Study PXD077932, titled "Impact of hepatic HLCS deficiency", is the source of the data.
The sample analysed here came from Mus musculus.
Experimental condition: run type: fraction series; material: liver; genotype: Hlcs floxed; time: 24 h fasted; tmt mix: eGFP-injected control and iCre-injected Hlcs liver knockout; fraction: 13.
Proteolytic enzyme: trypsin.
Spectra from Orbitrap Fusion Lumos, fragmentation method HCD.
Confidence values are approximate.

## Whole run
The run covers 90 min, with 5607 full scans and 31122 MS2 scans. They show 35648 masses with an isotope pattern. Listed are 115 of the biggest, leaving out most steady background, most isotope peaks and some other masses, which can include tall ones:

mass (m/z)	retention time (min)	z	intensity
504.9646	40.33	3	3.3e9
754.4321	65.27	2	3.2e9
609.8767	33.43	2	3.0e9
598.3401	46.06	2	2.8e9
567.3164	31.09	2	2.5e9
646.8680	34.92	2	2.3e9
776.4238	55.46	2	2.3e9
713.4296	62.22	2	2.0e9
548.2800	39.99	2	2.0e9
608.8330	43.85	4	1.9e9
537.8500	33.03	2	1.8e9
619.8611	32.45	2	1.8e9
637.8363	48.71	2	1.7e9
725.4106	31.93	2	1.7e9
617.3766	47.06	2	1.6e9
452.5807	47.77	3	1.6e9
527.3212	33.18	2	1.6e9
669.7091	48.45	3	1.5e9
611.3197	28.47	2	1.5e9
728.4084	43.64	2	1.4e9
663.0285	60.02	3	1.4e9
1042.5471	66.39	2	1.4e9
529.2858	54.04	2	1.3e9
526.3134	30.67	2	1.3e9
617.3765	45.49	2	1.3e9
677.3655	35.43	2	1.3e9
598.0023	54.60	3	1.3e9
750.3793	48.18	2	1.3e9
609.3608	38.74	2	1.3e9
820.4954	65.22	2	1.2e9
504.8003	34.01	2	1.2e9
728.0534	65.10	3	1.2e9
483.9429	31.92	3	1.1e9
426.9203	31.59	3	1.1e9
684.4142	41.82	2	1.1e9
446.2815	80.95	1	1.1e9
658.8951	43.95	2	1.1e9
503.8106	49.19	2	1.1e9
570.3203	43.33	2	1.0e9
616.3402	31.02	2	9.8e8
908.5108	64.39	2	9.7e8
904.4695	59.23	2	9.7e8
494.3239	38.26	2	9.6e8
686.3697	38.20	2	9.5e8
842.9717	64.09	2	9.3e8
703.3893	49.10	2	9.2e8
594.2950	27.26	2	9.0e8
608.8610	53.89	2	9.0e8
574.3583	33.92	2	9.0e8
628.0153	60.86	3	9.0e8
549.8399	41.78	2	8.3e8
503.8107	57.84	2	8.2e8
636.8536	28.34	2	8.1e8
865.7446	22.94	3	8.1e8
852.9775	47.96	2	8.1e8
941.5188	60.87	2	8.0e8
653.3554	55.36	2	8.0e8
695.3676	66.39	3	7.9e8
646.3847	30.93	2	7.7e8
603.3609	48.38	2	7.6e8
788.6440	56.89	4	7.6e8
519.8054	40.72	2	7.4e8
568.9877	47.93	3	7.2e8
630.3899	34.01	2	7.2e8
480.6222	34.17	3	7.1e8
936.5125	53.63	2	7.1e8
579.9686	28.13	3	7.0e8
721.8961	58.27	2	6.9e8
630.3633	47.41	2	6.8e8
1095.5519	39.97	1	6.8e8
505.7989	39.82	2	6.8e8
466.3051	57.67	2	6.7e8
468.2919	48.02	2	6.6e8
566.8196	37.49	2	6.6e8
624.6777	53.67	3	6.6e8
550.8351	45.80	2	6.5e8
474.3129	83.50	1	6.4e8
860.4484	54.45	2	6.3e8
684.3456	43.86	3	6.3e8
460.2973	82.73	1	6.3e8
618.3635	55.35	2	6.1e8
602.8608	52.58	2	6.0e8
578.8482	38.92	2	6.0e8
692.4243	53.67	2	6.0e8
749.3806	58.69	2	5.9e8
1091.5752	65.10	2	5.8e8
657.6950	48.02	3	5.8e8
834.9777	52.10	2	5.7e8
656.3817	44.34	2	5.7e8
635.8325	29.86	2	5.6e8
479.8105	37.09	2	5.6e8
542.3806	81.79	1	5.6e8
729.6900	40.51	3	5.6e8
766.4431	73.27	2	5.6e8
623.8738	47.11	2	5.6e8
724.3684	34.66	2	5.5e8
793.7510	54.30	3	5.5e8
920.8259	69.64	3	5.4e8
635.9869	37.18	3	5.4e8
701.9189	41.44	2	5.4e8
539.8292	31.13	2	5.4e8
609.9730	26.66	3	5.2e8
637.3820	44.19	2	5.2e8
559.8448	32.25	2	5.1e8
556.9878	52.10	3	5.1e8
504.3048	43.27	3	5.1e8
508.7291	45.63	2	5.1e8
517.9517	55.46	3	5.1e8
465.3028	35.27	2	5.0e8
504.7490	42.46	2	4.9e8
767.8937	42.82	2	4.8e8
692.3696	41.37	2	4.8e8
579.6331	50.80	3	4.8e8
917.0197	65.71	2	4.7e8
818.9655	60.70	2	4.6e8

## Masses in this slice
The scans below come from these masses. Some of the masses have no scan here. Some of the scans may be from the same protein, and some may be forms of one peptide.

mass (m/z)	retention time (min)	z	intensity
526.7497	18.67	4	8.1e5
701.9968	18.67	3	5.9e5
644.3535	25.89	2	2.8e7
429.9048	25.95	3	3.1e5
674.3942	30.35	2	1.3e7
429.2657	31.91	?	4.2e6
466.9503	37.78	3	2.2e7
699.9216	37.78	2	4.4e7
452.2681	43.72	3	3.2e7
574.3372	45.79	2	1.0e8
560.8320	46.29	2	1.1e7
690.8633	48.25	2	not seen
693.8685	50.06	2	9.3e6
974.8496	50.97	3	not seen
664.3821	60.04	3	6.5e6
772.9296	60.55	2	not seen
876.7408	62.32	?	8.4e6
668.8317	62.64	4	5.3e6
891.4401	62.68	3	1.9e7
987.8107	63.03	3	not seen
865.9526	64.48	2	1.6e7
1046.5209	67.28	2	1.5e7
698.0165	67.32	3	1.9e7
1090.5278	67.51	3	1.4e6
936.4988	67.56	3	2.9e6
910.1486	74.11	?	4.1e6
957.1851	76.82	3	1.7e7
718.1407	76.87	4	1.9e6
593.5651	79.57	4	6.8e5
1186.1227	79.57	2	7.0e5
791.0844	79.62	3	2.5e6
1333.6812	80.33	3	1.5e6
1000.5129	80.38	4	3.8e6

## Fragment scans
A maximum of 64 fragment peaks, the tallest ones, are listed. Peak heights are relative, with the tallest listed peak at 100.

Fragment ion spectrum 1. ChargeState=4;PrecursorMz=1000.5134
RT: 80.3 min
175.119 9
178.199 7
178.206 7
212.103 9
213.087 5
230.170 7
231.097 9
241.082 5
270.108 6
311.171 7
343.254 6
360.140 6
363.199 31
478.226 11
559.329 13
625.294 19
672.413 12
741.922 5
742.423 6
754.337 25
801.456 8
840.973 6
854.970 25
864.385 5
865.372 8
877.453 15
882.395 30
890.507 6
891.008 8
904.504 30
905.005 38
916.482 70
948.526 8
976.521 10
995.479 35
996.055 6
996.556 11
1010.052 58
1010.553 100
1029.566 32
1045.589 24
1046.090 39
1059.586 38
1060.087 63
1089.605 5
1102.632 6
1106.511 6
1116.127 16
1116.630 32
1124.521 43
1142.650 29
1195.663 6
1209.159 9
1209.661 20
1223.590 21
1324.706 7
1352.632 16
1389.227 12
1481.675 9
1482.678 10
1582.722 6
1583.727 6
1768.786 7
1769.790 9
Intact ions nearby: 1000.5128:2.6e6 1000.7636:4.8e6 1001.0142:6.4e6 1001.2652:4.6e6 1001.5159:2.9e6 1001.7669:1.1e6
Call: [TMT6plex]-LSELEDLLPSRPEVPNVIGETEEVELQEFDSTR
Confidence: 99%
Ions assigned: b16++ 13C at 1010.55 | b6+ at 916.48 | b17++ 13C at 1060.09 | b16++ at 1010.05 | y9+ at 1124.52 | b17++ at 1059.59 | b14++ 13C at 905.01 | y8+ at 995.48 | b7+ at 1029.57 | b18++ 13C at 1116.63 | y3+ at 363.20 | b14++ at 904.50 | y7+ at 882.40 | b8+ at 1142.65 | y6+ at 754.34 | b13++ at 854.97 | y10+ at 1223.59 | b20++ 13C at 1209.66 | y5+ at 625.29 | b18++ at 1116.13 | y11+ at 1352.63 | b3+ at 559.33 | b4+ at 672.41 | y4+ at 478.23 | y12+ 13C at 1482.68 | b20++ at 1209.16 | y1+ at 175.12 | y12+ at 1481.68 | internal ET at 231.10 | internal PN at 212.10 | y15+ 13C at 1769.79 | b5+ at 801.46 | y7-NH3+ at 865.37 | internal VPN at 311.17 | y15+ at 1768.79 | intact tag at 230.17 | y9-H2O+ at 1106.51 | internal ETE at 360.14 | y13+ 13C at 1583.73 | b1+ at 343.25 | y13+ at 1582.72 | b11++ 13C at 742.42 | y7-H2O+ at 864.39 | b11++ at 741.92 | internal ET-H2O at 213.09

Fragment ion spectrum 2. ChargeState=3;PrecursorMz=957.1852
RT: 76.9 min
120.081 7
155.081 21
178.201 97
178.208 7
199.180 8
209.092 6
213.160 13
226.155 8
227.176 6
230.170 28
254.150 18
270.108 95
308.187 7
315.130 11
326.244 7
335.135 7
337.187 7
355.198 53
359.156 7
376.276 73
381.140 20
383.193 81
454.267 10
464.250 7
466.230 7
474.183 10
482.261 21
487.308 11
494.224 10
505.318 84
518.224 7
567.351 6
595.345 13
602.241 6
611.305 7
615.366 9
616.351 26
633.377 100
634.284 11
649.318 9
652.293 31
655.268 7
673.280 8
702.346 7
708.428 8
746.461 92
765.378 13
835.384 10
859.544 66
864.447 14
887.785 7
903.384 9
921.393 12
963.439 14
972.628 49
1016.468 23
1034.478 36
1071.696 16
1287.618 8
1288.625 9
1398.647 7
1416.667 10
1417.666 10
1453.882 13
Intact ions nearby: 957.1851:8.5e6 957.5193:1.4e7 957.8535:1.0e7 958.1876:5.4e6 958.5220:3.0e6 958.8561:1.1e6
Call: ITFTGEADQAPGVEPGDIVLLLQEK[TMT6plex]
Confidence: 99%
Ions assigned: y3+ at 633.38 | internal PGD at 270.11 | y4+ at 746.46 | y2+ at 505.32 | internal PGVE at 383.19 | y1+ at 376.28 | y5+ at 859.54 | y6+ at 972.63 | b10+ at 1034.48 | intact tag at 230.17 | y3-NH3+ at 616.35 | b10-H2O+ at 1016.47 | internal PGDIV at 482.26 | internal PG at 155.08 | internal PGV at 254.15 | y7+ at 1071.70 | b9+ at 963.44 | internal PGDIVL at 595.35 | internal IV at 213.16 | y11+ at 1453.88 | y2-H2O+ at 487.31 | internal ADQ at 315.13 | b14+ 13C at 1417.67 | b14+ at 1416.67 | b8+ at 835.38 | b6+ at 649.32 | b13+ 13C at 1288.63 | y3-H2O+ at 615.37 | internal LL-CO at 199.18 | b13+ at 1287.62 | internal IVL at 326.24 | internal TGEA at 359.16 | y3-H2O++ at 308.19 | b7-H2O+ at 702.35 | b14-H2O+ at 1398.65 | imm. F at 120.08 | internal LL at 227.18

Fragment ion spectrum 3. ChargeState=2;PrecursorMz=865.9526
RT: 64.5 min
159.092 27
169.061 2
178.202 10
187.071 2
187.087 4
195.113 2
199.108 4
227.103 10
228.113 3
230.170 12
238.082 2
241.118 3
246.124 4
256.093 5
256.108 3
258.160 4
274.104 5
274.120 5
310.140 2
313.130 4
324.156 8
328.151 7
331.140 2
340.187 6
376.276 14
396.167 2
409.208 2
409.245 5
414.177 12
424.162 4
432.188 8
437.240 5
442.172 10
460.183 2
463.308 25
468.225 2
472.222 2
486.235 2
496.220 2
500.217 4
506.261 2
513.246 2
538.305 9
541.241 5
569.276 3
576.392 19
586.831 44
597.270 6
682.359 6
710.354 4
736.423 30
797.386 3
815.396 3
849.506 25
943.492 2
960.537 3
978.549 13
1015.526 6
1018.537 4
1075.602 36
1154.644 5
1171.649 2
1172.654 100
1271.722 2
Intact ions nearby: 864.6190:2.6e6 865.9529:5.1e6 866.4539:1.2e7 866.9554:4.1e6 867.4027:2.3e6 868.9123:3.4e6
Call: EGSWVPPELC[Carbamidomethyl]LSK[TMT6plex]
Confidence: 99%
Ions assigned: y8+ at 1172.65 | y8++ at 586.83 | y7+ at 1075.60 | y4+ at 736.42 | imm. W at 159.09 | y2+ at 463.31 | y5+ at 849.51 | y3+ at 576.39 | y1+ at 376.28 | y6+ at 978.55 | intact tag at 230.17 | internal PE at 227.10 | b4-H2O+ at 442.17 | y7++ at 538.31 | internal PPE at 324.16 | a4+ at 432.19 | internal PPELC[Carbamidomethyl] at 597.27 | internal PEL at 340.19 | b3+ at 274.10 | b5-H2O+ at 541.24 | internal SW at 274.12 | b3-H2O+ at 256.09 | y8-H2O+ at 1154.64 | internal PPEL at 437.24 | internal GSW-H2O at 313.13 | internal PPELC[Carbamidomethyl]L at 710.35 | internal PELC[Carbamidomethyl] at 500.22 | internal SW-CO at 246.12 | internal PE-CO at 199.11 | y6-H2O+ at 960.54 | internal SW-H2O at 256.11 | b4+ at 460.18 | y9+ at 1271.72 | internal PP at 195.11 | b2-H2O+ at 169.06 | b2+ at 187.07 | internal GSW at 331.14

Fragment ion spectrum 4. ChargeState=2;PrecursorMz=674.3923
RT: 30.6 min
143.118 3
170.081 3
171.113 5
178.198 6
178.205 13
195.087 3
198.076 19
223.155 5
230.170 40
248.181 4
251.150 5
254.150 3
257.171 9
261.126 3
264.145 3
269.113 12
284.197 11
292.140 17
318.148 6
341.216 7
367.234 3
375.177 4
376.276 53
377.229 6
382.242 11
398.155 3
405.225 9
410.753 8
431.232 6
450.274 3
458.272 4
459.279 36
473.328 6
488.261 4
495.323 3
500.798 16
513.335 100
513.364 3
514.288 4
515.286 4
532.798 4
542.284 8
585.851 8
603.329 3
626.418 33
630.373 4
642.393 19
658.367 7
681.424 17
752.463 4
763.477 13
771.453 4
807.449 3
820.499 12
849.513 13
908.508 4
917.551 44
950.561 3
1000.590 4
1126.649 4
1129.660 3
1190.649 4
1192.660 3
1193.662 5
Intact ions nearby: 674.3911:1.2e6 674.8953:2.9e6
Call: IGIM[Oxidation]PGHIHK[TMT6plex]
Confidence: 99%
Ions assigned: y2+ at 513.34 | y1+ at 376.28 | y6+ at 917.55 | intact tag at 230.17 | y6++ at 459.28 | y3+ at 626.42 | precursor-CH4SO++ at 642.39 | internal PGH at 292.14 | y7-CH4SO++ at 500.80 | y4+ at 763.48 | y5+ at 820.50 | b3+ at 284.20 | internal PGHI at 405.23 | internal PGHIH at 542.28 | y5++ at 410.75 | b7-CH4SO+ at 658.37 | b4+ at 431.23 | internal GIM[Oxidation] at 318.15 | internal HI at 251.15 | b2+ at 171.11 | internal HI-CO at 223.16 | y7-CH4SO+ at 1000.59 | b8-CH4SO+ at 771.45 | y7++ at 532.80 | b9-CH4SO+ at 908.51 | a2+ at 143.12 | b4-CH4SO+ at 367.23 | internal IM[Oxidation] at 261.13 | y2-H2O+ at 495.32 | internal GH at 195.09

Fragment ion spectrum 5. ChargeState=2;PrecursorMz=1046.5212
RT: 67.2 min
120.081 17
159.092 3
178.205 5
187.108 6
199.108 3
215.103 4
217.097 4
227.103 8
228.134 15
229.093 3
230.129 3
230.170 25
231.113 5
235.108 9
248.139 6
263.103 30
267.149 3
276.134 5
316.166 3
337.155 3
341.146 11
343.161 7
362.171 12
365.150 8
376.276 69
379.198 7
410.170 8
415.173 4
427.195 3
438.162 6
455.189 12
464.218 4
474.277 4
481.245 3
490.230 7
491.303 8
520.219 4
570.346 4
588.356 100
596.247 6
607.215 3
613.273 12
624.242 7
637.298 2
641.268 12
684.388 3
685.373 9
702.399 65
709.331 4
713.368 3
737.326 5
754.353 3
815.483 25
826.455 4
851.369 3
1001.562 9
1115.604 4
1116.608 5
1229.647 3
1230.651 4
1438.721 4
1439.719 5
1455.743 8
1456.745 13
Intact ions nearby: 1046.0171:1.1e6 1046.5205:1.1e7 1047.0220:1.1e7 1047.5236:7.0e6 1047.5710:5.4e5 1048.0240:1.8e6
Call: FDVQFPENNWINPDK[TMT6plex]
Confidence: 99%
Ions assigned: y3+ at 588.36 | y1+ at 376.28 | y4+ at 702.40 | b2+ at 263.10 | intact tag at 230.17 | y5+ at 815.48 | imm. F at 120.08 | internal VQ at 228.13 | y10+ 13C at 1456.75 | internal PENN at 455.19 | b3+ at 362.17 | internal PENNW at 641.27 | internal PEN at 341.15 | y4-NH3+ at 685.37 | y6+ at 1001.56 | a2+ at 235.11 | internal PE at 227.10 | y2+ at 491.30 | y10+ at 1455.74 | internal DVQ at 343.16 | b4+ at 490.23 | internal QF-CO at 248.14 | internal DV-CO at 187.11 | internal QF at 276.13 | y10-NH3+ 13C at 1439.72 | y7+ 13C at 1116.61 | y7+ at 1115.60 | internal DV at 215.10 | y10-NH3+ at 1438.72 | internal NNW at 415.17 | y2-NH3+ at 474.28 | y3-H2O+ at 570.35 | y8+ 13C at 1230.65 | imm. W at 159.09 | internal PE-CO at 199.11 | internal NN at 229.09 | y8+ at 1229.65 | y4-H2O+ at 684.39 | internal PENNWI at 754.35 | b5+ at 637.30

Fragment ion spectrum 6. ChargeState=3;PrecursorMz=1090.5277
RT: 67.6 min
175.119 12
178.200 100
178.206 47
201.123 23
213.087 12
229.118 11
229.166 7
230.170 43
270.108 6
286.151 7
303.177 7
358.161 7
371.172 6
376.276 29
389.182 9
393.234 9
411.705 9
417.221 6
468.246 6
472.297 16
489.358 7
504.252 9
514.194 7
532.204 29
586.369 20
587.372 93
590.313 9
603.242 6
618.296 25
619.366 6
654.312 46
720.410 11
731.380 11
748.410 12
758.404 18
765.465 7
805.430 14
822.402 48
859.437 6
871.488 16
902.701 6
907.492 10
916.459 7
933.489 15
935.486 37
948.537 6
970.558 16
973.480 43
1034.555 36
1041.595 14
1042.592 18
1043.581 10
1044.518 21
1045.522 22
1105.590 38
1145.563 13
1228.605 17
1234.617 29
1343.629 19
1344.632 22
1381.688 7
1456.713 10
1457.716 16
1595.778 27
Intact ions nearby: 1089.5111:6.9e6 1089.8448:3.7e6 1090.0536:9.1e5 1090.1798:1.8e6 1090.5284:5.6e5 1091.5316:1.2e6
Call: [TMT6plex]-YM[Oxidation]NPAIVAPDGFDIIDM[Oxidation]TAGGQINSNQR
Confidence: 99%
Ions assigned: b5+ at 822.40 | b3+ at 654.31 | intact tag at 230.17 | y9+ at 973.48 | b8+ at 1105.59 | b6+ at 935.49 | b7+ at 1034.56 | internal PDGFD at 532.20 | y5+ at 618.30 | y13-CH4SO+ 13C at 1344.63 | y10+ 13C at 1045.52 | y10+ at 1044.52 | y13-CH4SO+ at 1343.63 | b8-CH4SO+ 13C at 1042.59 | b5-CH4SO+ at 758.40 | y12-CH4SO+ at 1228.61 | b7-CH4SO+ at 970.56 | b6-CH4SO+ at 871.49 | y14-CH4SO+ 13C at 1457.72 | b8-CH4SO+ at 1041.60 | y11+ at 1145.56 | y1+ at 175.12 | y6+ at 731.38 | a6+ at 907.49 | y14-CH4SO+ at 1456.71 | b3-CH4SO+ at 590.31 | b1+ at 393.23 | y4+ at 504.25 | y8+ at 916.46 | y2+ at 303.18 | y2-NH3+ at 286.15 | y3+ at 417.22 | internal PDG at 270.11 | y7+ at 859.44

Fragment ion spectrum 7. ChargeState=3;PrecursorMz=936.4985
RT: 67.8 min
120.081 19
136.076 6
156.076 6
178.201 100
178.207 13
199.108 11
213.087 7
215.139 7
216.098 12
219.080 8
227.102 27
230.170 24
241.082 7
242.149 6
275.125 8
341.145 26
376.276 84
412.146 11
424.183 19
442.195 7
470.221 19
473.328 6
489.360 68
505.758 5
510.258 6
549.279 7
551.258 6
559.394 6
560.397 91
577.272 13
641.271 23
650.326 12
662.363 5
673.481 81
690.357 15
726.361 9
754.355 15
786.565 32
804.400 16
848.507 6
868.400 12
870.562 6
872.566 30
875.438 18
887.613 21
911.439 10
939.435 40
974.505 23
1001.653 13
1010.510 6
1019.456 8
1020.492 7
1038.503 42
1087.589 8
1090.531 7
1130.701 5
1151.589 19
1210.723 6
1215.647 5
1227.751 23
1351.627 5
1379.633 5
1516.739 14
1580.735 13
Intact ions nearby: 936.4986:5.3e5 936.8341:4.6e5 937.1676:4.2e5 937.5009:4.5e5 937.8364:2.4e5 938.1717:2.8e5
Call: M[Oxidation]AAVDHINAVLQEGDPENTLLALK[TMT6plex]
Confidence: 98%
Ions assigned: y3+ at 560.40 | y1+ at 376.28 | y4+ at 673.48 | y2+ at 489.36 | b10+ at 1038.50 | b9+ at 939.44 | y5+ at 786.57 | internal PE at 227.10 | internal PEN at 341.15 | intact tag at 230.17 | y9+ at 1227.75 | b6+ at 641.27 | b10-CH4SO+ at 974.51 | y6+ at 887.61 | b11+ at 1151.59 | b9++ at 470.22 | b9-CH4SO+ at 875.44 | b8-CH4SO+ at 804.40 | b7+ at 754.36 | b7-CH4SO+ at 690.36 | b15-CH4SO+ at 1516.74 | b15+ at 1580.74 | b6-CH4SO+ at 577.27 | y7+ at 1001.65 | b8+ at 868.40 | internal NT at 216.10 | internal PE-CO at 199.11 | a9+ at 911.44 | a7+ at 726.36 | b2+ at 219.08 | b11-CH4SO+ at 1087.59 | internal TL at 215.14 | b10-H2O+ at 1020.49 | internal DP at 213.09 | internal PENT at 442.20 | internal LQ at 242.15 | a10+ at 1010.51 | y9-NH3+ at 1210.72 | y8+ at 1130.70 | b12-CH4SO+ at 1215.65

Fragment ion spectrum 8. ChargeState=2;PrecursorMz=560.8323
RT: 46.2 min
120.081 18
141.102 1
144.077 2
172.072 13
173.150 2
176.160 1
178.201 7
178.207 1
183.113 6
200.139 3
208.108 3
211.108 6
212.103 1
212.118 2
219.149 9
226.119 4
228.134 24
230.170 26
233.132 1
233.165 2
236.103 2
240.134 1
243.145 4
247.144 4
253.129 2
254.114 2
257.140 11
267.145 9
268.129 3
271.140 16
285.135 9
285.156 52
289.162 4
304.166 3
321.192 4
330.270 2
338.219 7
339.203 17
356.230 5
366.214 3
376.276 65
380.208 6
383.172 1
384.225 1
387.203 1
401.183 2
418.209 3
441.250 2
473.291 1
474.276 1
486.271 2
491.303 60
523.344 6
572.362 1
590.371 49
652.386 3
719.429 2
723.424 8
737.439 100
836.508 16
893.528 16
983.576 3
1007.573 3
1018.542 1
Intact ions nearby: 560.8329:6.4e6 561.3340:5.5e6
Call: INGVFVDK[TMT6plex]
Confidence: 99%
Ions assigned: y4+ at 737.44 | y1+ at 376.28 | y2+ at 491.30 | b3+ at 285.16 | y3+ at 590.37 | intact tag at 230.17 | b2+ at 228.13 | imm. F at 120.08 | internal NGV at 271.14 | y6+ at 893.53 | y5+ at 836.51 | internal NG at 172.07 | internal VF-CO at 219.15 | b3-H2O+ at 267.15 | b2-NH3+ at 211.11 | a4+ at 356.23 | internal VF at 247.14 | b3-NH3+ at 268.13 | internal NGVF at 418.21 | a2+ at 200.14 | b4-H2O+ at 366.21 | internal GVF at 304.17 | y7+ at 1007.57 | internal NG-CO at 144.08 | y4-H2O+ at 719.43 | b4+ at 384.23 | y2-H2O+ at 473.29 | y3-H2O+ at 572.36 | y2-NH3+ at 474.28

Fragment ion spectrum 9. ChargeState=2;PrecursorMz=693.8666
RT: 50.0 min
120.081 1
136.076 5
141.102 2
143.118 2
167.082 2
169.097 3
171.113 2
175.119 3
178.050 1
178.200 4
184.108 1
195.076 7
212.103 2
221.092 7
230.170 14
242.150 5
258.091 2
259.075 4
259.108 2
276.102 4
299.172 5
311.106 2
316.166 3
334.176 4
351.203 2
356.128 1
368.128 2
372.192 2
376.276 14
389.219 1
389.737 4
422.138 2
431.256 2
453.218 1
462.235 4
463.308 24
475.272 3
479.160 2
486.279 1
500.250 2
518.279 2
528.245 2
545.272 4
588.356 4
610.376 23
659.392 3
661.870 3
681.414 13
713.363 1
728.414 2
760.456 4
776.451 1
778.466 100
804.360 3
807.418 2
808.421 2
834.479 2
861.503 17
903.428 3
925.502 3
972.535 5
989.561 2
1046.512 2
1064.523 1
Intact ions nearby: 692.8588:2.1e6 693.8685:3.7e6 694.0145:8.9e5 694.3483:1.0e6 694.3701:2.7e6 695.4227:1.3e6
Call: YGIQM[Oxidation]PAFSK[TMT6plex]
Confidence: 99%
Ions assigned: y5+ at 778.47 | y2+ at 463.31 | y3+ at 610.38 | y6-CH4SO+ at 861.50 | y1+ at 376.28 | intact tag at 230.17 | y4+ at 681.41 | b2+ at 221.09 | internal IQ at 242.15 | imm. Y at 136.08 | internal GIQ at 299.17 | internal QM[Oxidation] at 276.10 | b3+ at 334.18 | b5-CH4SO+ at 545.27 | b4+ at 462.24 | y5-H2O+ at 760.46 | y5++ at 389.74 | precursor-CH4SO++ at 661.87 | y6+ at 925.50 | internal PA at 169.10 | b3-H2O+ at 316.17 | y7-CH4SO+ at 989.56 | internal GI-CO at 143.12 | internal PA-CO at 141.10 | y7-H2O++ at 518.28 | internal GI at 171.11 | imm. F at 120.08 | b7-CH4SO+ at 713.36

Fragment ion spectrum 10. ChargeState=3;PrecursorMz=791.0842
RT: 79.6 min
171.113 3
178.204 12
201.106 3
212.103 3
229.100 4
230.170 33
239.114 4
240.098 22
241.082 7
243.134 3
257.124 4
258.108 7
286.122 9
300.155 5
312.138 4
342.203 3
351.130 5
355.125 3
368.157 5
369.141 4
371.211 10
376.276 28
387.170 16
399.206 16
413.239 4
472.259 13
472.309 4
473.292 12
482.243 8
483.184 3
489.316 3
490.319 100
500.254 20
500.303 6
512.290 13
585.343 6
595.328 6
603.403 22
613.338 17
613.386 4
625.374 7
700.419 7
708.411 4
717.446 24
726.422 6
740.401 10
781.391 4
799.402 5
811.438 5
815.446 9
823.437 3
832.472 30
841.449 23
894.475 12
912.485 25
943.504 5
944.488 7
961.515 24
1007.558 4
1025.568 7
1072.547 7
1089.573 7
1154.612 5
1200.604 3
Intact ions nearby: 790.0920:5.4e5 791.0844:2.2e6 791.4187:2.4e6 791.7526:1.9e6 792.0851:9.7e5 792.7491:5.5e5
Call: TPMGIILDALEQQEDNINK[TMT6plex]
Confidence: 99%
Ions assigned: y2+ at 490.32 | intact tag at 230.17 | y5+ at 832.47 | y1+ at 376.28 | b9+ at 912.49 | y4+ at 717.45 | y6+ at 961.52 | b8+ at 841.45 | internal EQ-H2O at 240.10 | y3+ at 603.40 | b5+ at 500.25 | b6+ at 613.34 | internal PMGI at 399.21 | b4+ at 387.17 | y6-H2O++ at 472.26 | internal PMGII at 512.29 | b9-H2O+ at 894.48 | y2-NH3+ at 473.29 | y5-NH3+ at 815.45 | internal PMG at 286.12 | b5-H2O+ at 482.24 | y7+ at 1089.57 | y7-NH3+ at 1072.55 | y6-NH3+ at 944.49 | internal EQ at 258.11 | y4-NH3+ at 700.42 | b10+ at 1025.57 | internal PMGIIL at 625.37 | b6-H2O+ at 595.33 | a6+ at 585.34 | b7+ at 726.42 | b11+ at 1154.61 | internal LDA at 300.16 | y6-H2O+ at 943.50 | internal QQ at 257.12 | b7-H2O+ at 708.41 | y2-H2O+ at 472.31 | b10-H2O+ at 1007.56 | b3-H2O+ at 312.14 | internal PM at 229.10 | internal ILDA at 413.24 | y8-NH3+ at 1200.60 | internal ILD at 342.20 | b8-H2O+ at 823.44 | internal LE at 243.13 | a2+ at 171.11 | internal PM-CO at 201.11

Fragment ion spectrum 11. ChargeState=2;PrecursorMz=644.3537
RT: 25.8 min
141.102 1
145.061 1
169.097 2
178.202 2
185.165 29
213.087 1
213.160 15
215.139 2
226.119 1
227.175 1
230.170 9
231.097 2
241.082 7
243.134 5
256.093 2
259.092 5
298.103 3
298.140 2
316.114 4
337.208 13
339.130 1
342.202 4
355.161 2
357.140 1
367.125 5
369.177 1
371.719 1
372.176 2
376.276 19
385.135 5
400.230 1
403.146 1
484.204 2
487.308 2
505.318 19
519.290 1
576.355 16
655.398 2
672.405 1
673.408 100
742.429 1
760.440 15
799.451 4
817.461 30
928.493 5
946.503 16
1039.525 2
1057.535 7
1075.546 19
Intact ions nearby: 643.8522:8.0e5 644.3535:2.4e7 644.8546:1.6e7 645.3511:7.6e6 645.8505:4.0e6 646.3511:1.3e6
Call: VIEEGSPAEK[TMT6plex]
Confidence: 99%
Ions assigned: y4+ at 673.41 | y6+ at 817.46 | a2+ at 185.17 | y2+ at 505.32 | y1+ at 376.28 | y8+ at 1075.55 | y3+ at 576.36 | y7+ at 946.50 | y5+ at 760.44 | b2+ at 213.16 | intact tag at 230.17 | y8-H2O+ at 1057.54 | internal EE-H2O at 241.08 | y7-H2O+ at 928.49 | internal EE at 259.09 | internal IE at 243.13 | b3+ at 342.20 | internal EEG at 316.11 | y6-H2O+ at 799.45 | internal EEG-H2O at 298.10 | internal EE-CO at 231.10 | y2-H2O+ at 487.31 | internal IE-CO at 215.14 | y4-H2O+ at 655.40 | internal PA at 169.10 | internal IEE at 372.18 | internal PAE at 298.14 | internal PA-CO at 141.10 | y6-H2O++ at 400.23 | y5-H2O+ at 742.43 | internal EEGS at 403.15 | internal GS at 145.06 | y5-H2O++ at 371.72

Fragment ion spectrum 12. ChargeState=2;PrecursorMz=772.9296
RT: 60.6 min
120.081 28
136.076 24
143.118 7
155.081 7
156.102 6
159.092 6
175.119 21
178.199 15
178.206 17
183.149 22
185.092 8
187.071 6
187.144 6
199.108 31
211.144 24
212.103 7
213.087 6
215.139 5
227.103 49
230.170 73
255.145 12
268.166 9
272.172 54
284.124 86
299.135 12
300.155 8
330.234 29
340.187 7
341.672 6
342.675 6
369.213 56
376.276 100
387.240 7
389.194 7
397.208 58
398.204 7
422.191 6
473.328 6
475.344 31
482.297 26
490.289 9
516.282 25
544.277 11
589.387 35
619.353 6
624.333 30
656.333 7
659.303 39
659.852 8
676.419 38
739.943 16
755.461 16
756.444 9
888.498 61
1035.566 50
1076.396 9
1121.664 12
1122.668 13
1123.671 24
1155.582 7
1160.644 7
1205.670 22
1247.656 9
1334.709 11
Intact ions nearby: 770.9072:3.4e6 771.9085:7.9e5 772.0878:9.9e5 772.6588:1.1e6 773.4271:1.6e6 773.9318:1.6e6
Call: IPEGLFDPSNVK[TMT6plex]
Confidence: 99%
Ions assigned: y1+ at 376.28 | internal PEG at 284.12 | intact tag at 230.17 | y6+ at 888.50 | b4+ at 397.21 | a4+ at 369.21 | y7+ at 1035.57 | internal PEGLFD at 659.30 | y4+ at 676.42 | y3+ at 589.39 | y2+ at 475.34 | imm. F at 120.08 | b2+ at 211.14 | a2+ at 183.15 | y9+ at 1205.67 | y5-H2O+ at 755.46 | internal PSN at 299.14 | y10+ at 1334.71 | internal PEGLF at 544.28 | y5-NH3+ at 756.44 | internal EGL at 300.16 | b3+ at 340.19 | internal PSNV at 398.20

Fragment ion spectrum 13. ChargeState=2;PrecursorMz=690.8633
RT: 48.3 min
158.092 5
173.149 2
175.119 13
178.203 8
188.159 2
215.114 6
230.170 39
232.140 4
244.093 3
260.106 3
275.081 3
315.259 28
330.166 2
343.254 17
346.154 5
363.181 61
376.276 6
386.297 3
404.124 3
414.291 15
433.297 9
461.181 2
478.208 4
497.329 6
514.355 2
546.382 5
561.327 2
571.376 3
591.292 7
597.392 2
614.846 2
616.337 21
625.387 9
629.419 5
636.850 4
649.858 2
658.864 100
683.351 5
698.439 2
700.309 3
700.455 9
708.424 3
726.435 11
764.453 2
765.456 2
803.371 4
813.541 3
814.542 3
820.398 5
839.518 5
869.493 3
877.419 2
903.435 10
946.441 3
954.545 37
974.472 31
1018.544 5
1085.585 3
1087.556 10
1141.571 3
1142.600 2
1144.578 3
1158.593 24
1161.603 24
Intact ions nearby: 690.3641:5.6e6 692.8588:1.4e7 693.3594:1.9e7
Call: [TMT6plex]-IAM[Oxidation]QTLDMGR
Confidence: 99%
Ions assigned: precursor-CH4SO++ at 658.86 | y3+ at 363.18 | intact tag at 230.17 | b7-CH4SO+ at 954.55 | y9-CH4SO+ at 974.47 | a1+ at 315.26 | b1+ at 343.25 | b2+ at 414.29 | y1+ at 175.12 | b5-CH4SO+ at 726.44 | y8-CH4SO+ at 903.44 | b4-CH4SO+ at 625.39 | y5+ at 591.29 | b3-CH4SO+ at 497.33 | y2-NH3+ at 215.11 | b7+ at 1018.54 | y1-NH3+ at 158.09 | b6-CH4SO+ at 839.52 | y7+ at 820.40 | y3-NH3+ at 346.15 | y7-NH3+ at 803.37 | y4+ at 478.21 | y2+ at 232.14 | a2+ at 386.30 | b8-CH4SO+ at 1085.59 | y4-NH3+ at 461.18 | b3+ at 561.33 | internal TLD at 330.17

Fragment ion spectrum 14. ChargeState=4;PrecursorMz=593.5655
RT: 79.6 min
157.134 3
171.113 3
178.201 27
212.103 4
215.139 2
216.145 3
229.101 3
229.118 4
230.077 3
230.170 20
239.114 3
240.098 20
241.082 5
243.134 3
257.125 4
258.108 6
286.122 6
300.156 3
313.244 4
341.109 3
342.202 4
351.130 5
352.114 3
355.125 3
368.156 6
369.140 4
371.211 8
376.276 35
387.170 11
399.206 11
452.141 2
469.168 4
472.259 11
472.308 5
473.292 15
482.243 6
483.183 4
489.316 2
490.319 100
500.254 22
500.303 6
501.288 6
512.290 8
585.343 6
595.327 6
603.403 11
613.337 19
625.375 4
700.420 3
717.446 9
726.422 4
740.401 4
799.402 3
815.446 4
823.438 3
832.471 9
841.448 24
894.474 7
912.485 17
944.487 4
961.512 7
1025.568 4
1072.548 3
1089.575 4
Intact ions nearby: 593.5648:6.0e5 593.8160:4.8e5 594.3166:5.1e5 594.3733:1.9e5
The same neutral mass as scan 10, at another charge and at about the same time. Shared peaks include scan 10's b10+, y1+, y2+, y3+, y4+, y5+, y6+ and y7+.
Call: TPMGIILDALEQQEDNINK[TMT6plex]
Confidence: 99%
Ions assigned: y2+ at 490.32 | y1+ at 376.28 | b8+ at 841.45 | b5+ at 500.25 | intact tag at 230.17 | internal EQ-H2O at 240.10 | b6+ at 613.34 | b9+ at 912.49 | y2-NH3+ at 473.29 | y6-H2O++ at 472.26 | b4+ at 387.17 | internal PMGI at 399.21 | y3+ at 603.40 | y4+ at 717.45 | y5+ at 832.47 | internal PMGII at 512.29 | b9-H2O+ at 894.47 | y6+ at 961.51 | internal PMG at 286.12 | b5-H2O+ at 482.24 | a6+ at 585.34 | b6-H2O+ at 595.33 | internal EQ at 258.11 | y2-H2O+ at 472.31 | b7+ at 726.42 | internal PMGIIL at 625.38 | b10+ at 1025.57 | y6-NH3+ at 944.49 | y7+ at 1089.58 | y5-NH3+ at 815.45 | internal ILD at 342.20 | internal LD at 229.12 | internal QQ at 257.13 | internal LDA at 300.16 | internal LE at 243.13 | internal DN at 230.08 | b8-H2O+ at 823.44 | internal PM at 229.10 | a2+ at 171.11 | y4-NH3+ at 700.42 | y7-NH3+ at 1072.55 | internal LE-CO at 215.14

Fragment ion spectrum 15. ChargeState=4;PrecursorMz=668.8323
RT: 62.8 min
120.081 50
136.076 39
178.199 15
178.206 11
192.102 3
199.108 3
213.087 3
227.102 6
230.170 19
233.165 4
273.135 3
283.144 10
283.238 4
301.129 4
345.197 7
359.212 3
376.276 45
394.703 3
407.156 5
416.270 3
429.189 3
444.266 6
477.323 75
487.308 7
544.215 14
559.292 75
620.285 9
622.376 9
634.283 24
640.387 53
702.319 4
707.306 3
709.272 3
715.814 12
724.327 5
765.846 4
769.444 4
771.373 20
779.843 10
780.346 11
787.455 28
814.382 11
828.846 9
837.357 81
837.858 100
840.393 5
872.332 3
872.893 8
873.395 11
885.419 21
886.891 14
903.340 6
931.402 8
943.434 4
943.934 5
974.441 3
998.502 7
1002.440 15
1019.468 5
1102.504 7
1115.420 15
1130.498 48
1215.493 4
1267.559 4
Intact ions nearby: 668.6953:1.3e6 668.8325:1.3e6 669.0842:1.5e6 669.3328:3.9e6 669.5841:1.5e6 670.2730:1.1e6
Call: [TMT6plex]-DVDPDC[Carbamidomethyl]AQHYQDVLFYTK[TMT6plex]
Confidence: 99%
Ions assigned: b12++ 13C at 837.86 | b12++ at 837.36 | y2+ at 477.32 | b3+ at 559.29 | y3+ at 640.39 | imm. F at 120.08 | b8+ at 1130.50 | y1+ at 376.28 | imm. Y at 136.08 | y4+ at 787.46 | b9++ at 634.28 | b5+ at 771.37 | intact tag at 230.17 | b7+ at 1002.44 | b13++ at 886.89 | internal HYQD at 544.22 | b10++ at 715.81 | b11++ 13C at 780.35 | b11++ at 779.84 | b12-NH3++ at 828.85 | y3-H2O+ at 622.38 | b6+ at 931.40 | a8+ at 1102.50 | b1+ at 345.20 | b2+ at 444.27 | b14++ 13C at 943.93 | internal YQD at 407.16 | internal HY at 301.13 | y4-H2O+ at 769.44 | b14++ at 943.43 | b9+ at 1267.56 | a7+ at 974.44 | a2+ at 416.27 | internal DP at 213.09 | internal HY-CO at 273.14 | internal PDC[Carbamidomethyl]AQH at 709.27 | b10-NH3++ at 707.31 | internal QHY at 429.19

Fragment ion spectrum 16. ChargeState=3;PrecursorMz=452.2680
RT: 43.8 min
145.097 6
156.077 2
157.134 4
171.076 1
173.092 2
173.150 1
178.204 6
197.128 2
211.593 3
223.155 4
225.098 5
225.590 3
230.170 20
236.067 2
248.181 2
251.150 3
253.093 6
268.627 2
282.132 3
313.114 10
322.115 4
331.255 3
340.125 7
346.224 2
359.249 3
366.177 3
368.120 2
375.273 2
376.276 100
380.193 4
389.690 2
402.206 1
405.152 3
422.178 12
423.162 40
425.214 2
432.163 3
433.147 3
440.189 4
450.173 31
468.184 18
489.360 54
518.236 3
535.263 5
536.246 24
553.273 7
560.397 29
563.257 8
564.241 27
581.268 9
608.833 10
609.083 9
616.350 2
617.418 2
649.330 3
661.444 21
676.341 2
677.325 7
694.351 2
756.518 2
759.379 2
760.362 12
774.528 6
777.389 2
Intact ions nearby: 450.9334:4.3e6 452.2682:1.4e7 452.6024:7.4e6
Call: QSDHILTALK[TMT6plex]
Confidence: 99%
Ions assigned: y1+ at 376.28 | y2+ at 489.36 | b4-H2O+ at 450.17 | y3+ at 560.40 | b5-NH3+ at 564.24 | y4+ at 661.44 | intact tag at 230.17 | b4+ at 468.18 | b3-H2O+ at 313.11 | b5+ at 581.27 | b5-H2O+ at 563.26 | b6-NH3+ at 677.33 | internal SDH at 340.13 | a5+ at 553.27 | y5+ at 774.53 | internal DH at 253.09 | internal TA-CO at 145.10 | internal DH-CO at 225.10 | a4+ at 440.19 | internal HI-CO at 223.16 | internal SDH-H2O at 322.12 | b5-H2O++ at 282.13 | y1-NH3+ at 359.25 | internal HI at 251.15 | b4-H2O++ at 225.59 | internal DHI at 366.18 | b7-H2O+ at 777.39 | b6+ at 694.35 | b6-H2O+ at 676.34 | internal TA at 173.09 | b7-NH3++ at 389.69 | y5-H2O+ at 756.52

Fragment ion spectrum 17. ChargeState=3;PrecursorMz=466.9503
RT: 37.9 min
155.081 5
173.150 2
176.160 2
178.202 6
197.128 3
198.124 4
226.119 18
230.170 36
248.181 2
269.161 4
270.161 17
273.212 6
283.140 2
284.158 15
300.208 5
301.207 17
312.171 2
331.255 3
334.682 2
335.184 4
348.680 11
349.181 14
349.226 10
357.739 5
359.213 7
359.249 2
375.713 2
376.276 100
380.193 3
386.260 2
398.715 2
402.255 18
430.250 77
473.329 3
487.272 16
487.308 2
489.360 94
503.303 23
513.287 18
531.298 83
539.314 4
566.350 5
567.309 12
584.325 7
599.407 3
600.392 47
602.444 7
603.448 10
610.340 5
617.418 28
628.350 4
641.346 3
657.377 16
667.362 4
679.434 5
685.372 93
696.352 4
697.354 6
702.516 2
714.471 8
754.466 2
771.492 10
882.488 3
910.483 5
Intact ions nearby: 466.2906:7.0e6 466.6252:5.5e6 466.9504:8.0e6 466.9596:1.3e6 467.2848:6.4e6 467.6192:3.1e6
Call: [TMT6plex]-AETPGPQIK[TMT6plex]
Confidence: 99%
Ions assigned: y1+ at 376.28 | y2+ at 489.36 | b5+ at 685.37 | b3+ at 531.30 | b2+ at 430.25 | y3-NH3+ at 600.39 | intact tag at 230.17 | y3+ at 617.42 | a3+ at 503.30 | b3-H2O+ at 513.29 | internal PQ at 226.12 | a2+ at 402.26 | b1+ at 301.21 | a5+ at 657.38 | y4-NH3++ at 349.23 | y5+ at 771.49 | y4+ at 714.47 | a1+ at 273.21 | b7+ at 910.48 | internal PG at 155.08 | y4++ at 357.74 | b4-H2O+ at 610.34 | b5-H2O+ at 667.36 | internal PQ-CO at 198.12 | b4+ at 628.35 | y3-H2O+ at 599.41 | a7+ at 882.49 | internal PGPQ at 380.19 | internal GPQ at 283.14 | y5-NH3+ at 754.47 | y1-NH3+ at 359.25

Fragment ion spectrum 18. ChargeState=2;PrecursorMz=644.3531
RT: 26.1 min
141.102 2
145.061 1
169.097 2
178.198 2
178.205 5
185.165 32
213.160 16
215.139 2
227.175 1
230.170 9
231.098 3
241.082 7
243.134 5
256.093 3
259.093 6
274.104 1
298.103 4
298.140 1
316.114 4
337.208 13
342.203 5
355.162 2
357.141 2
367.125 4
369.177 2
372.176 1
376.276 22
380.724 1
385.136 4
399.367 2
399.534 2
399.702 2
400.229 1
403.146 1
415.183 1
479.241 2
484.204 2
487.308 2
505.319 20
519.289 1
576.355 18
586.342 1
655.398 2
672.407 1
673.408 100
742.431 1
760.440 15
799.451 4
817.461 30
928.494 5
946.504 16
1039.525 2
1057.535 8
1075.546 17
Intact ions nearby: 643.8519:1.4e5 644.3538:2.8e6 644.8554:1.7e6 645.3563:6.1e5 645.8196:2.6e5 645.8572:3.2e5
Same precursor as scan 11 and at about the same time. Recurring here: scan 11's y1+, y2+, y3+, y4+, y5+, y6+, y7+ and y8+.
Call: VIEEGSPAEK[TMT6plex]
Confidence: 99%
Ions assigned: y4+ at 673.41 | a2+ at 185.17 | y6+ at 817.46 | y1+ at 376.28 | y2+ at 505.32 | y3+ at 576.36 | y8+ at 1075.55 | b2+ at 213.16 | y7+ at 946.50 | y5+ at 760.44 | intact tag at 230.17 | y8-H2O+ at 1057.54 | internal EE-H2O at 241.08 | internal EE at 259.09 | y7-H2O+ at 928.49 | internal IE at 243.13 | b3+ at 342.20 | y6-H2O+ at 799.45 | internal EEG-H2O at 298.10 | internal EEG at 316.11 | internal EE-CO at 231.10 | internal EGS-H2O at 256.09 | y4-H2O+ at 655.40 | internal IE-CO at 215.14 | internal PA at 169.10 | y2-H2O+ at 487.31 | internal PA-CO at 141.10 | internal IEE at 372.18 | internal PAE at 298.14 | internal EEGS at 403.15 | y6-H2O++ at 400.23 | y5-H2O+ at 742.43 | internal GS at 145.06 | internal EGS at 274.10 | y5++ at 380.72

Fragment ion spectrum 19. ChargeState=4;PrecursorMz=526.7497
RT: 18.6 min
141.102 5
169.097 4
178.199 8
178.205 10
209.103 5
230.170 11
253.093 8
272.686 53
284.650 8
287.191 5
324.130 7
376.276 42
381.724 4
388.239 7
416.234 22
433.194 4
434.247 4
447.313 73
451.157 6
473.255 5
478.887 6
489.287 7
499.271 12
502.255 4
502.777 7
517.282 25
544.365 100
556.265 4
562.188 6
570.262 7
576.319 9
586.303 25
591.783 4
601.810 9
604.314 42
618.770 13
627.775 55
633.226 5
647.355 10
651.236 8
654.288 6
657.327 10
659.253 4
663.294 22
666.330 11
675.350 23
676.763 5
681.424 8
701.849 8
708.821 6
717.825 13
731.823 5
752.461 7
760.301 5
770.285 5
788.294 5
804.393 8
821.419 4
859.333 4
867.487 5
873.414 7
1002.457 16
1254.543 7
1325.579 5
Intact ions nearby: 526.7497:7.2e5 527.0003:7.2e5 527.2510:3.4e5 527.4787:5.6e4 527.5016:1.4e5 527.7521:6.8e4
Call: [TMT6plex]-GETSAES[Phospho]EHDAHPAK[TMT6plex]
Confidence: 98%
Ions assigned: y3+ at 544.37 | y2+ at 447.31 | b10-H3PO4++ at 627.78 | y3++ at 272.69 | b4+ at 604.31 | y1+ at 376.28 | b4-H2O+ at 586.30 | b3+ at 517.28 | b5+ at 675.35 | b2+ at 416.23 | b11-H3PO4++ at 663.29 | b8-H3PO4+ at 1002.46 | b3-H2O+ at 499.27 | y10-H3PO4++ at 666.33 | intact tag at 230.17 | a5+ at 647.36 | y9-H3PO4++ at 601.81 | a4+ at 576.32 | y11-H3PO4++ at 701.85 | b6+ at 804.39 | internal HD at 253.09 | y4+ at 681.42 | y7++ at 502.78 | b10-H3PO4+ at 1254.54 | b7-H3PO4+ at 873.41 | y5+ at 752.46 | b9-H3PO4++ at 570.26 | a2+ at 388.24 | internal HDA at 324.13 | a3+ at 489.29 | internal AH at 209.10 | b1+ at 287.19 | internal PA-CO at 141.10 | b11-H3PO4+ at 1325.58 | b10++ at 676.76 | y6+ at 867.49 | b12-H3PO4++ at 731.82 | y6++ at 434.25 | internal PA at 169.10 | precursor-H3PO4++++ at 502.26

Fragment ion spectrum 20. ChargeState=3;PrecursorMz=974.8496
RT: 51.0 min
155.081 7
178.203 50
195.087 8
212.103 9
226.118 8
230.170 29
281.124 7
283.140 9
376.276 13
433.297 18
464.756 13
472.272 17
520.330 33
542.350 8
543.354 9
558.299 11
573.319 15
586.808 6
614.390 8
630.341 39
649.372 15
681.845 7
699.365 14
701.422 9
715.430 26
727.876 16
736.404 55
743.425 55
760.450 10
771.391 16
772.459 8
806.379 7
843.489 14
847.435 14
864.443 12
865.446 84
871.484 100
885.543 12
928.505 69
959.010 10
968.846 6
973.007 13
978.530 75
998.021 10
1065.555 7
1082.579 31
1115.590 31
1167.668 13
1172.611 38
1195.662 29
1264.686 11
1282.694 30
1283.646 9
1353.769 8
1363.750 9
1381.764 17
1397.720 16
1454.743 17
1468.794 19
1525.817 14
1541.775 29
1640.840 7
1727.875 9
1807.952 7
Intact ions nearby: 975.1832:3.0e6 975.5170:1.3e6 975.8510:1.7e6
Call: [TMT6plex]-GGQTGLQGPGLSVSGPQGHLESESGK[TMT6plex]
Confidence: 99%
Ions assigned: b7+ at 871.48 | y6+ at 865.45 | y7+ at 978.53 | b8+ at 928.51 | b6+ at 743.43 | y5+ at 736.40 | b5+ at 630.34 | y9+ at 1172.61 | y3+ at 520.33 | b10+ at 1082.58 | y8+ at 1115.59 | b12+ at 1282.69 | intact tag at 230.17 | b11+ at 1195.66 | y13+ at 1541.78 | a6+ at 715.43 | b14+ at 1468.79 | y2+ at 433.30 | b3+ at 472.27 | b13+ at 1381.76 | y12+ at 1454.74 | y12++ at 727.88 | y13++ at 771.39 | y11+ at 1397.72 | b4+ at 573.32 | y4+ at 649.37 | y6-H2O+ at 847.44 | y11++ at 699.37 | b15+ at 1525.82 | a7+ at 843.49 | a11+ at 1167.67 | y1+ at 376.28 | b19++ at 973.01 | y15++ at 864.44 | b12-H2O+ at 1264.69 | y8++ at 558.30 | y18++ at 998.02 | y15+ at 1727.88 | internal QGP at 283.14 | internal GPG at 212.10 | b13-H2O+ at 1363.75 | y10-NH3+ at 1283.65 | internal PQ at 226.12 | internal GH at 195.09 | a13+ at 1353.77 | internal GP at 155.08 | b10-NH3+ at 1065.56 | y14+ at 1640.84 | b18+ at 1807.95 | y9++ at 586.81 | precursor-H2O+++ at 968.85

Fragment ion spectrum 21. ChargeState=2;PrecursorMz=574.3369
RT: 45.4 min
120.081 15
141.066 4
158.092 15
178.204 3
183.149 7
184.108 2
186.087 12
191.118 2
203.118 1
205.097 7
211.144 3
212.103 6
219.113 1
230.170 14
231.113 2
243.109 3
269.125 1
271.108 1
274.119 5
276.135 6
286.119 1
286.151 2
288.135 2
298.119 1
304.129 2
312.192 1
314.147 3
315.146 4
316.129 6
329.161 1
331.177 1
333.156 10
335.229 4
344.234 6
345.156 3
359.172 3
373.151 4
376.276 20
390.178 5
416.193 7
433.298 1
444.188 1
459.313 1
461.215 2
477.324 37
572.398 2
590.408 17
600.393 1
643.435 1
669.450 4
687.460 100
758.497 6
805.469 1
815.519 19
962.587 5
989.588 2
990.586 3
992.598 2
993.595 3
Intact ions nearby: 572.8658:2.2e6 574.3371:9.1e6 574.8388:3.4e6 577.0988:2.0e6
Call: NAFGAPLTK[TMT6plex]
Confidence: 99%
Ions assigned: y4+ at 687.46 | y2+ at 477.32 | y1+ at 376.28 | y6+ at 815.52 | y3+ at 590.41 | a2+ at 158.09 | imm. F at 120.08 | intact tag at 230.17 | b2+ at 186.09 | b3+ at 333.16 | internal FG at 205.10 | internal PL-CO at 183.15 | y5+ at 758.50 | b3-NH3+ at 316.13 | y4++ at 344.23 | internal AFG at 276.14 | b4+ at 390.18 | y7+ at 962.59 | y4-H2O+ at 669.45 | b3-H2O+ at 315.15 | b4-NH3+ at 373.15 | y4-H2O++ at 335.23 | internal PL at 211.14 | b5+ at 461.22 | y3-H2O+ at 572.40 | internal AF-CO at 191.12 | internal PLT at 312.19 | y2-H2O+ at 459.31 | internal AF at 219.11 | b5-NH3+ at 444.19

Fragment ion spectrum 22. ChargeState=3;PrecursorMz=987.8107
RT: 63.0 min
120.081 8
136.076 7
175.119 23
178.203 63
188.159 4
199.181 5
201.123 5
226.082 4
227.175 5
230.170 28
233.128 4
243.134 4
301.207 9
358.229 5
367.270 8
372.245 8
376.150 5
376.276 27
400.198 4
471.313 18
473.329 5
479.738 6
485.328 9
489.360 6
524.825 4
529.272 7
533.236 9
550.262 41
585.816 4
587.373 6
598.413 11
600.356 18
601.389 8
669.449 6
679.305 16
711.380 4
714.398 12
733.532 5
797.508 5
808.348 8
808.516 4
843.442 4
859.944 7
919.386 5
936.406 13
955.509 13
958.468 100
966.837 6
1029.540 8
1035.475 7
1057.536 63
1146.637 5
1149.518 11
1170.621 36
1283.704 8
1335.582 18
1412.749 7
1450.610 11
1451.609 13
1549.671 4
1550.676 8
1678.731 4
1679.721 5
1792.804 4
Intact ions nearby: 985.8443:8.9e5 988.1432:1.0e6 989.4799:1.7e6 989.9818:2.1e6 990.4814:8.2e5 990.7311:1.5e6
Call: [TMT6plex]-AGLENEDVIIEVN[Deamidated]GENVQEEPYDR
Confidence: 90%
Ions assigned: b7+ at 958.47 | b8+ at 1057.54 | y4+ at 550.26 | b9+ at 1170.62 | intact tag at 230.17 | y1+ at 175.12 | b4+ at 600.36 | y11+ at 1335.58 | b3+ at 471.31 | y5+ at 679.31 | y7+ at 936.41 | y12+ 13C at 1451.61 | b5+ at 714.40 | y9+ at 1149.52 | y12+ at 1450.61 | b1+ at 301.21 | y4-NH3+ at 533.24 | y6+ at 808.35 | a8+ at 1029.54 | b10+ at 1283.70 | y8+ at 1035.48 | imm. Y at 136.08 | b11+ at 1412.75 | y7-NH3+ at 919.39 | internal II-CO at 199.18 | b2+ at 358.23 | y14+ 13C at 1679.72 | internal PYD at 376.15 | internal II at 227.18 | b6+ at 843.44 | internal LE at 243.13 | y13+ at 1549.67 | y14+ at 1678.73

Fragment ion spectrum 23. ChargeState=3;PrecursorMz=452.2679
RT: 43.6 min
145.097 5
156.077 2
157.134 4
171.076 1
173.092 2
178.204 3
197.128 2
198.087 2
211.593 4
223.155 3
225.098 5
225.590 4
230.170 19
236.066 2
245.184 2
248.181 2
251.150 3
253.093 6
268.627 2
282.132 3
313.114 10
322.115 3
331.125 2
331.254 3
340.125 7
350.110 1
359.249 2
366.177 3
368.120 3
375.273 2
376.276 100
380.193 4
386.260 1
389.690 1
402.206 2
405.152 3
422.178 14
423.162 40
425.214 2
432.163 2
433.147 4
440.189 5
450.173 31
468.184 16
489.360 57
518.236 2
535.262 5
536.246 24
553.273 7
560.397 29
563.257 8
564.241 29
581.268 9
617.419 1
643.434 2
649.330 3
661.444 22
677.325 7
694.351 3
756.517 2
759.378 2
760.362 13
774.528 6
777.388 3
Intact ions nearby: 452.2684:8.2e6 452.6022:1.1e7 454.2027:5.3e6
Same precursor as scan 16 and at about the same time. Shared peaks include scan 16's b4+, b5+, b6+, y1+, y2+, y3+, y4+ and y5+.
Call: QSDHILTALK[TMT6plex]
Confidence: 99%
Ions assigned: y1+ at 376.28 | y2+ at 489.36 | b4-H2O+ at 450.17 | y3+ at 560.40 | b5-NH3+ at 564.24 | y4+ at 661.44 | intact tag at 230.17 | b4+ at 468.18 | b3-H2O+ at 313.11 | b5+ at 581.27 | b5-H2O+ at 563.26 | internal SDH at 340.13 | a5+ at 553.27 | b6-NH3+ at 677.33 | y5+ at 774.53 | internal DH at 253.09 | a4+ at 440.19 | internal DH-CO at 225.10 | internal TA-CO at 145.10 | b4-H2O++ at 225.59 | internal HI-CO at 223.16 | internal SDH-H2O at 322.12 | b5-H2O++ at 282.13 | internal HI at 251.15 | b7-H2O+ at 777.39 | internal DHI at 366.18 | b6+ at 694.35 | internal TA at 173.09 | y1-NH3+ at 359.25 | y4-H2O+ at 643.43 | y5-H2O+ at 756.52 | b2-H2O+ at 198.09 | y2++ at 245.18 | b3+ at 331.13 | b7-NH3++ at 389.69

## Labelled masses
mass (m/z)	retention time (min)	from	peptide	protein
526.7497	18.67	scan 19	[TMT6plex]-GETSAES[Phospho]EHDAHPAK[TMT6plex]	Pdzk1
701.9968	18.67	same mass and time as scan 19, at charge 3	[TMT6plex]-GETSAES[Phospho]EHDAHPAK[TMT6plex]	Pdzk1
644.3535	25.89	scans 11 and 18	VIEEGSPAEK[TMT6plex]	Pdzk1
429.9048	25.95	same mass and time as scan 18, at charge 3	VIEEGSPAEK[TMT6plex]	Pdzk1
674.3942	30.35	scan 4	IGIM[Oxidation]PGHIHK[TMT6plex]	Suclg1
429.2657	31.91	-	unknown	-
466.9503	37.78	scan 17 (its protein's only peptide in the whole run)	[TMT6plex]-AETPGPQIK[TMT6plex]	Nudc (rests on one peptide)
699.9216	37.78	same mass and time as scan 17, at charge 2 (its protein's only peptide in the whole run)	[TMT6plex]-AETPGPQIK[TMT6plex]	Nudc (rests on one peptide)
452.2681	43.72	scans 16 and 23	QSDHILTALK[TMT6plex]	Iqgap2
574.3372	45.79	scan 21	NAFGAPLTK[TMT6plex]	Acads
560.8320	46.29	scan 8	INGVFVDK[TMT6plex]	Pdzk1
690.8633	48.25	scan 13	[TMT6plex]-IAM[Oxidation]QTLDMGR	Acads
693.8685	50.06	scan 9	YGIQM[Oxidation]PAFSK[TMT6plex]	Iqgap2 (or a close relative)
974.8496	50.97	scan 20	[TMT6plex]-GGQTGLQGPGLSVSGPQGHLESESGK[TMT6plex]	Ahnak
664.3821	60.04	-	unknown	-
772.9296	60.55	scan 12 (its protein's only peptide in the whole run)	IPEGLFDPSNVK[TMT6plex]	Actl6a (or a close relative) (rests on one peptide)
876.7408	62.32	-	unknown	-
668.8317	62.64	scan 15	[TMT6plex]-DVDPDC[Carbamidomethyl]AQHYQDVLFYTK[TMT6plex]	Iqgap2
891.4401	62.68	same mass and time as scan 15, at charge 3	[TMT6plex]-DVDPDC[Carbamidomethyl]AQHYQDVLFYTK[TMT6plex]	Iqgap2
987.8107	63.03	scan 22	[TMT6plex]-AGLENEDVIIEVN[Deamidated]GENVQEEPYDR	Pdzk1
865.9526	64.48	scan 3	EGSWVPPELC[Carbamidomethyl]LSK[TMT6plex]	Iqgap2
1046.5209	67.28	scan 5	FDVQFPENNWINPDK[TMT6plex]	Dnaja2
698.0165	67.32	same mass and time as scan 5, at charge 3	FDVQFPENNWINPDK[TMT6plex]	Dnaja2
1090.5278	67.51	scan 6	[TMT6plex]-YM[Oxidation]NPAIVAPDGFDIIDM[Oxidation]TAGGQINSNQR	Iqgap2
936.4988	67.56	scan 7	M[Oxidation]AAVDHINAVLQEGDPENTLLALK[TMT6plex]	Iqgap2
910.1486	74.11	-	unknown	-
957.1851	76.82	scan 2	ITFTGEADQAPGVEPGDIVLLLQEK[TMT6plex]	Dnaja2
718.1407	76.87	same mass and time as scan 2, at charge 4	ITFTGEADQAPGVEPGDIVLLLQEK[TMT6plex]	Dnaja2
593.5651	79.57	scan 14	TPMGIILDALEQQEDNINK[TMT6plex]	Arl6ip5
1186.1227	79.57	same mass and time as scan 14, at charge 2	TPMGIILDALEQQEDNINK[TMT6plex]	Arl6ip5
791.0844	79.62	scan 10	TPMGIILDALEQQEDNINK[TMT6plex]	Arl6ip5
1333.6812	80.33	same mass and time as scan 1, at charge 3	[TMT6plex]-LSELEDLLPSRPEVPNVIGETEEVELQEFDSTR	Dnaja2
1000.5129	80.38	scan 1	[TMT6plex]-LSELEDLLPSRPEVPNVIGETEEVELQEFDSTR	Dnaja2

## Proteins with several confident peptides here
- Scans 1, 2 and 5: 3 peptides of DnaJ homolog subfamily A member 2 (Dnaja2, Q9QYJ0). These scans cover residues 231-255 and 333-380 of its 412 residues.
- Scans 3, 6, 7, 9, 15, 16 and 23: 6 peptides of Ras GTPase-activating-like protein IQGAP2 (Iqgap2, Q3UQ44). These scans cover residues 189-198, 304-327, 485-502, 553-562, 619-631 and 1108-1135 of its 1575 residues. 1 of the peptides could also come from a close relative.
- Scans 8, 11, 18, 19 and 22: 4 peptides of Na(+)/H(+) exchange regulatory cofactor NHE-RF3 (Pdzk1, Q9JIL4). These scans cover residues 37-46, 58-65, 415-438 and 486-500 of its 519 residues.
- Scans 13 and 21: 2 peptides of Short-chain specific acyl-CoA dehydrogenase, mitochondrial (Acads, Q07417). These scans cover residues 263-272 and 298-306 of its 412 residues.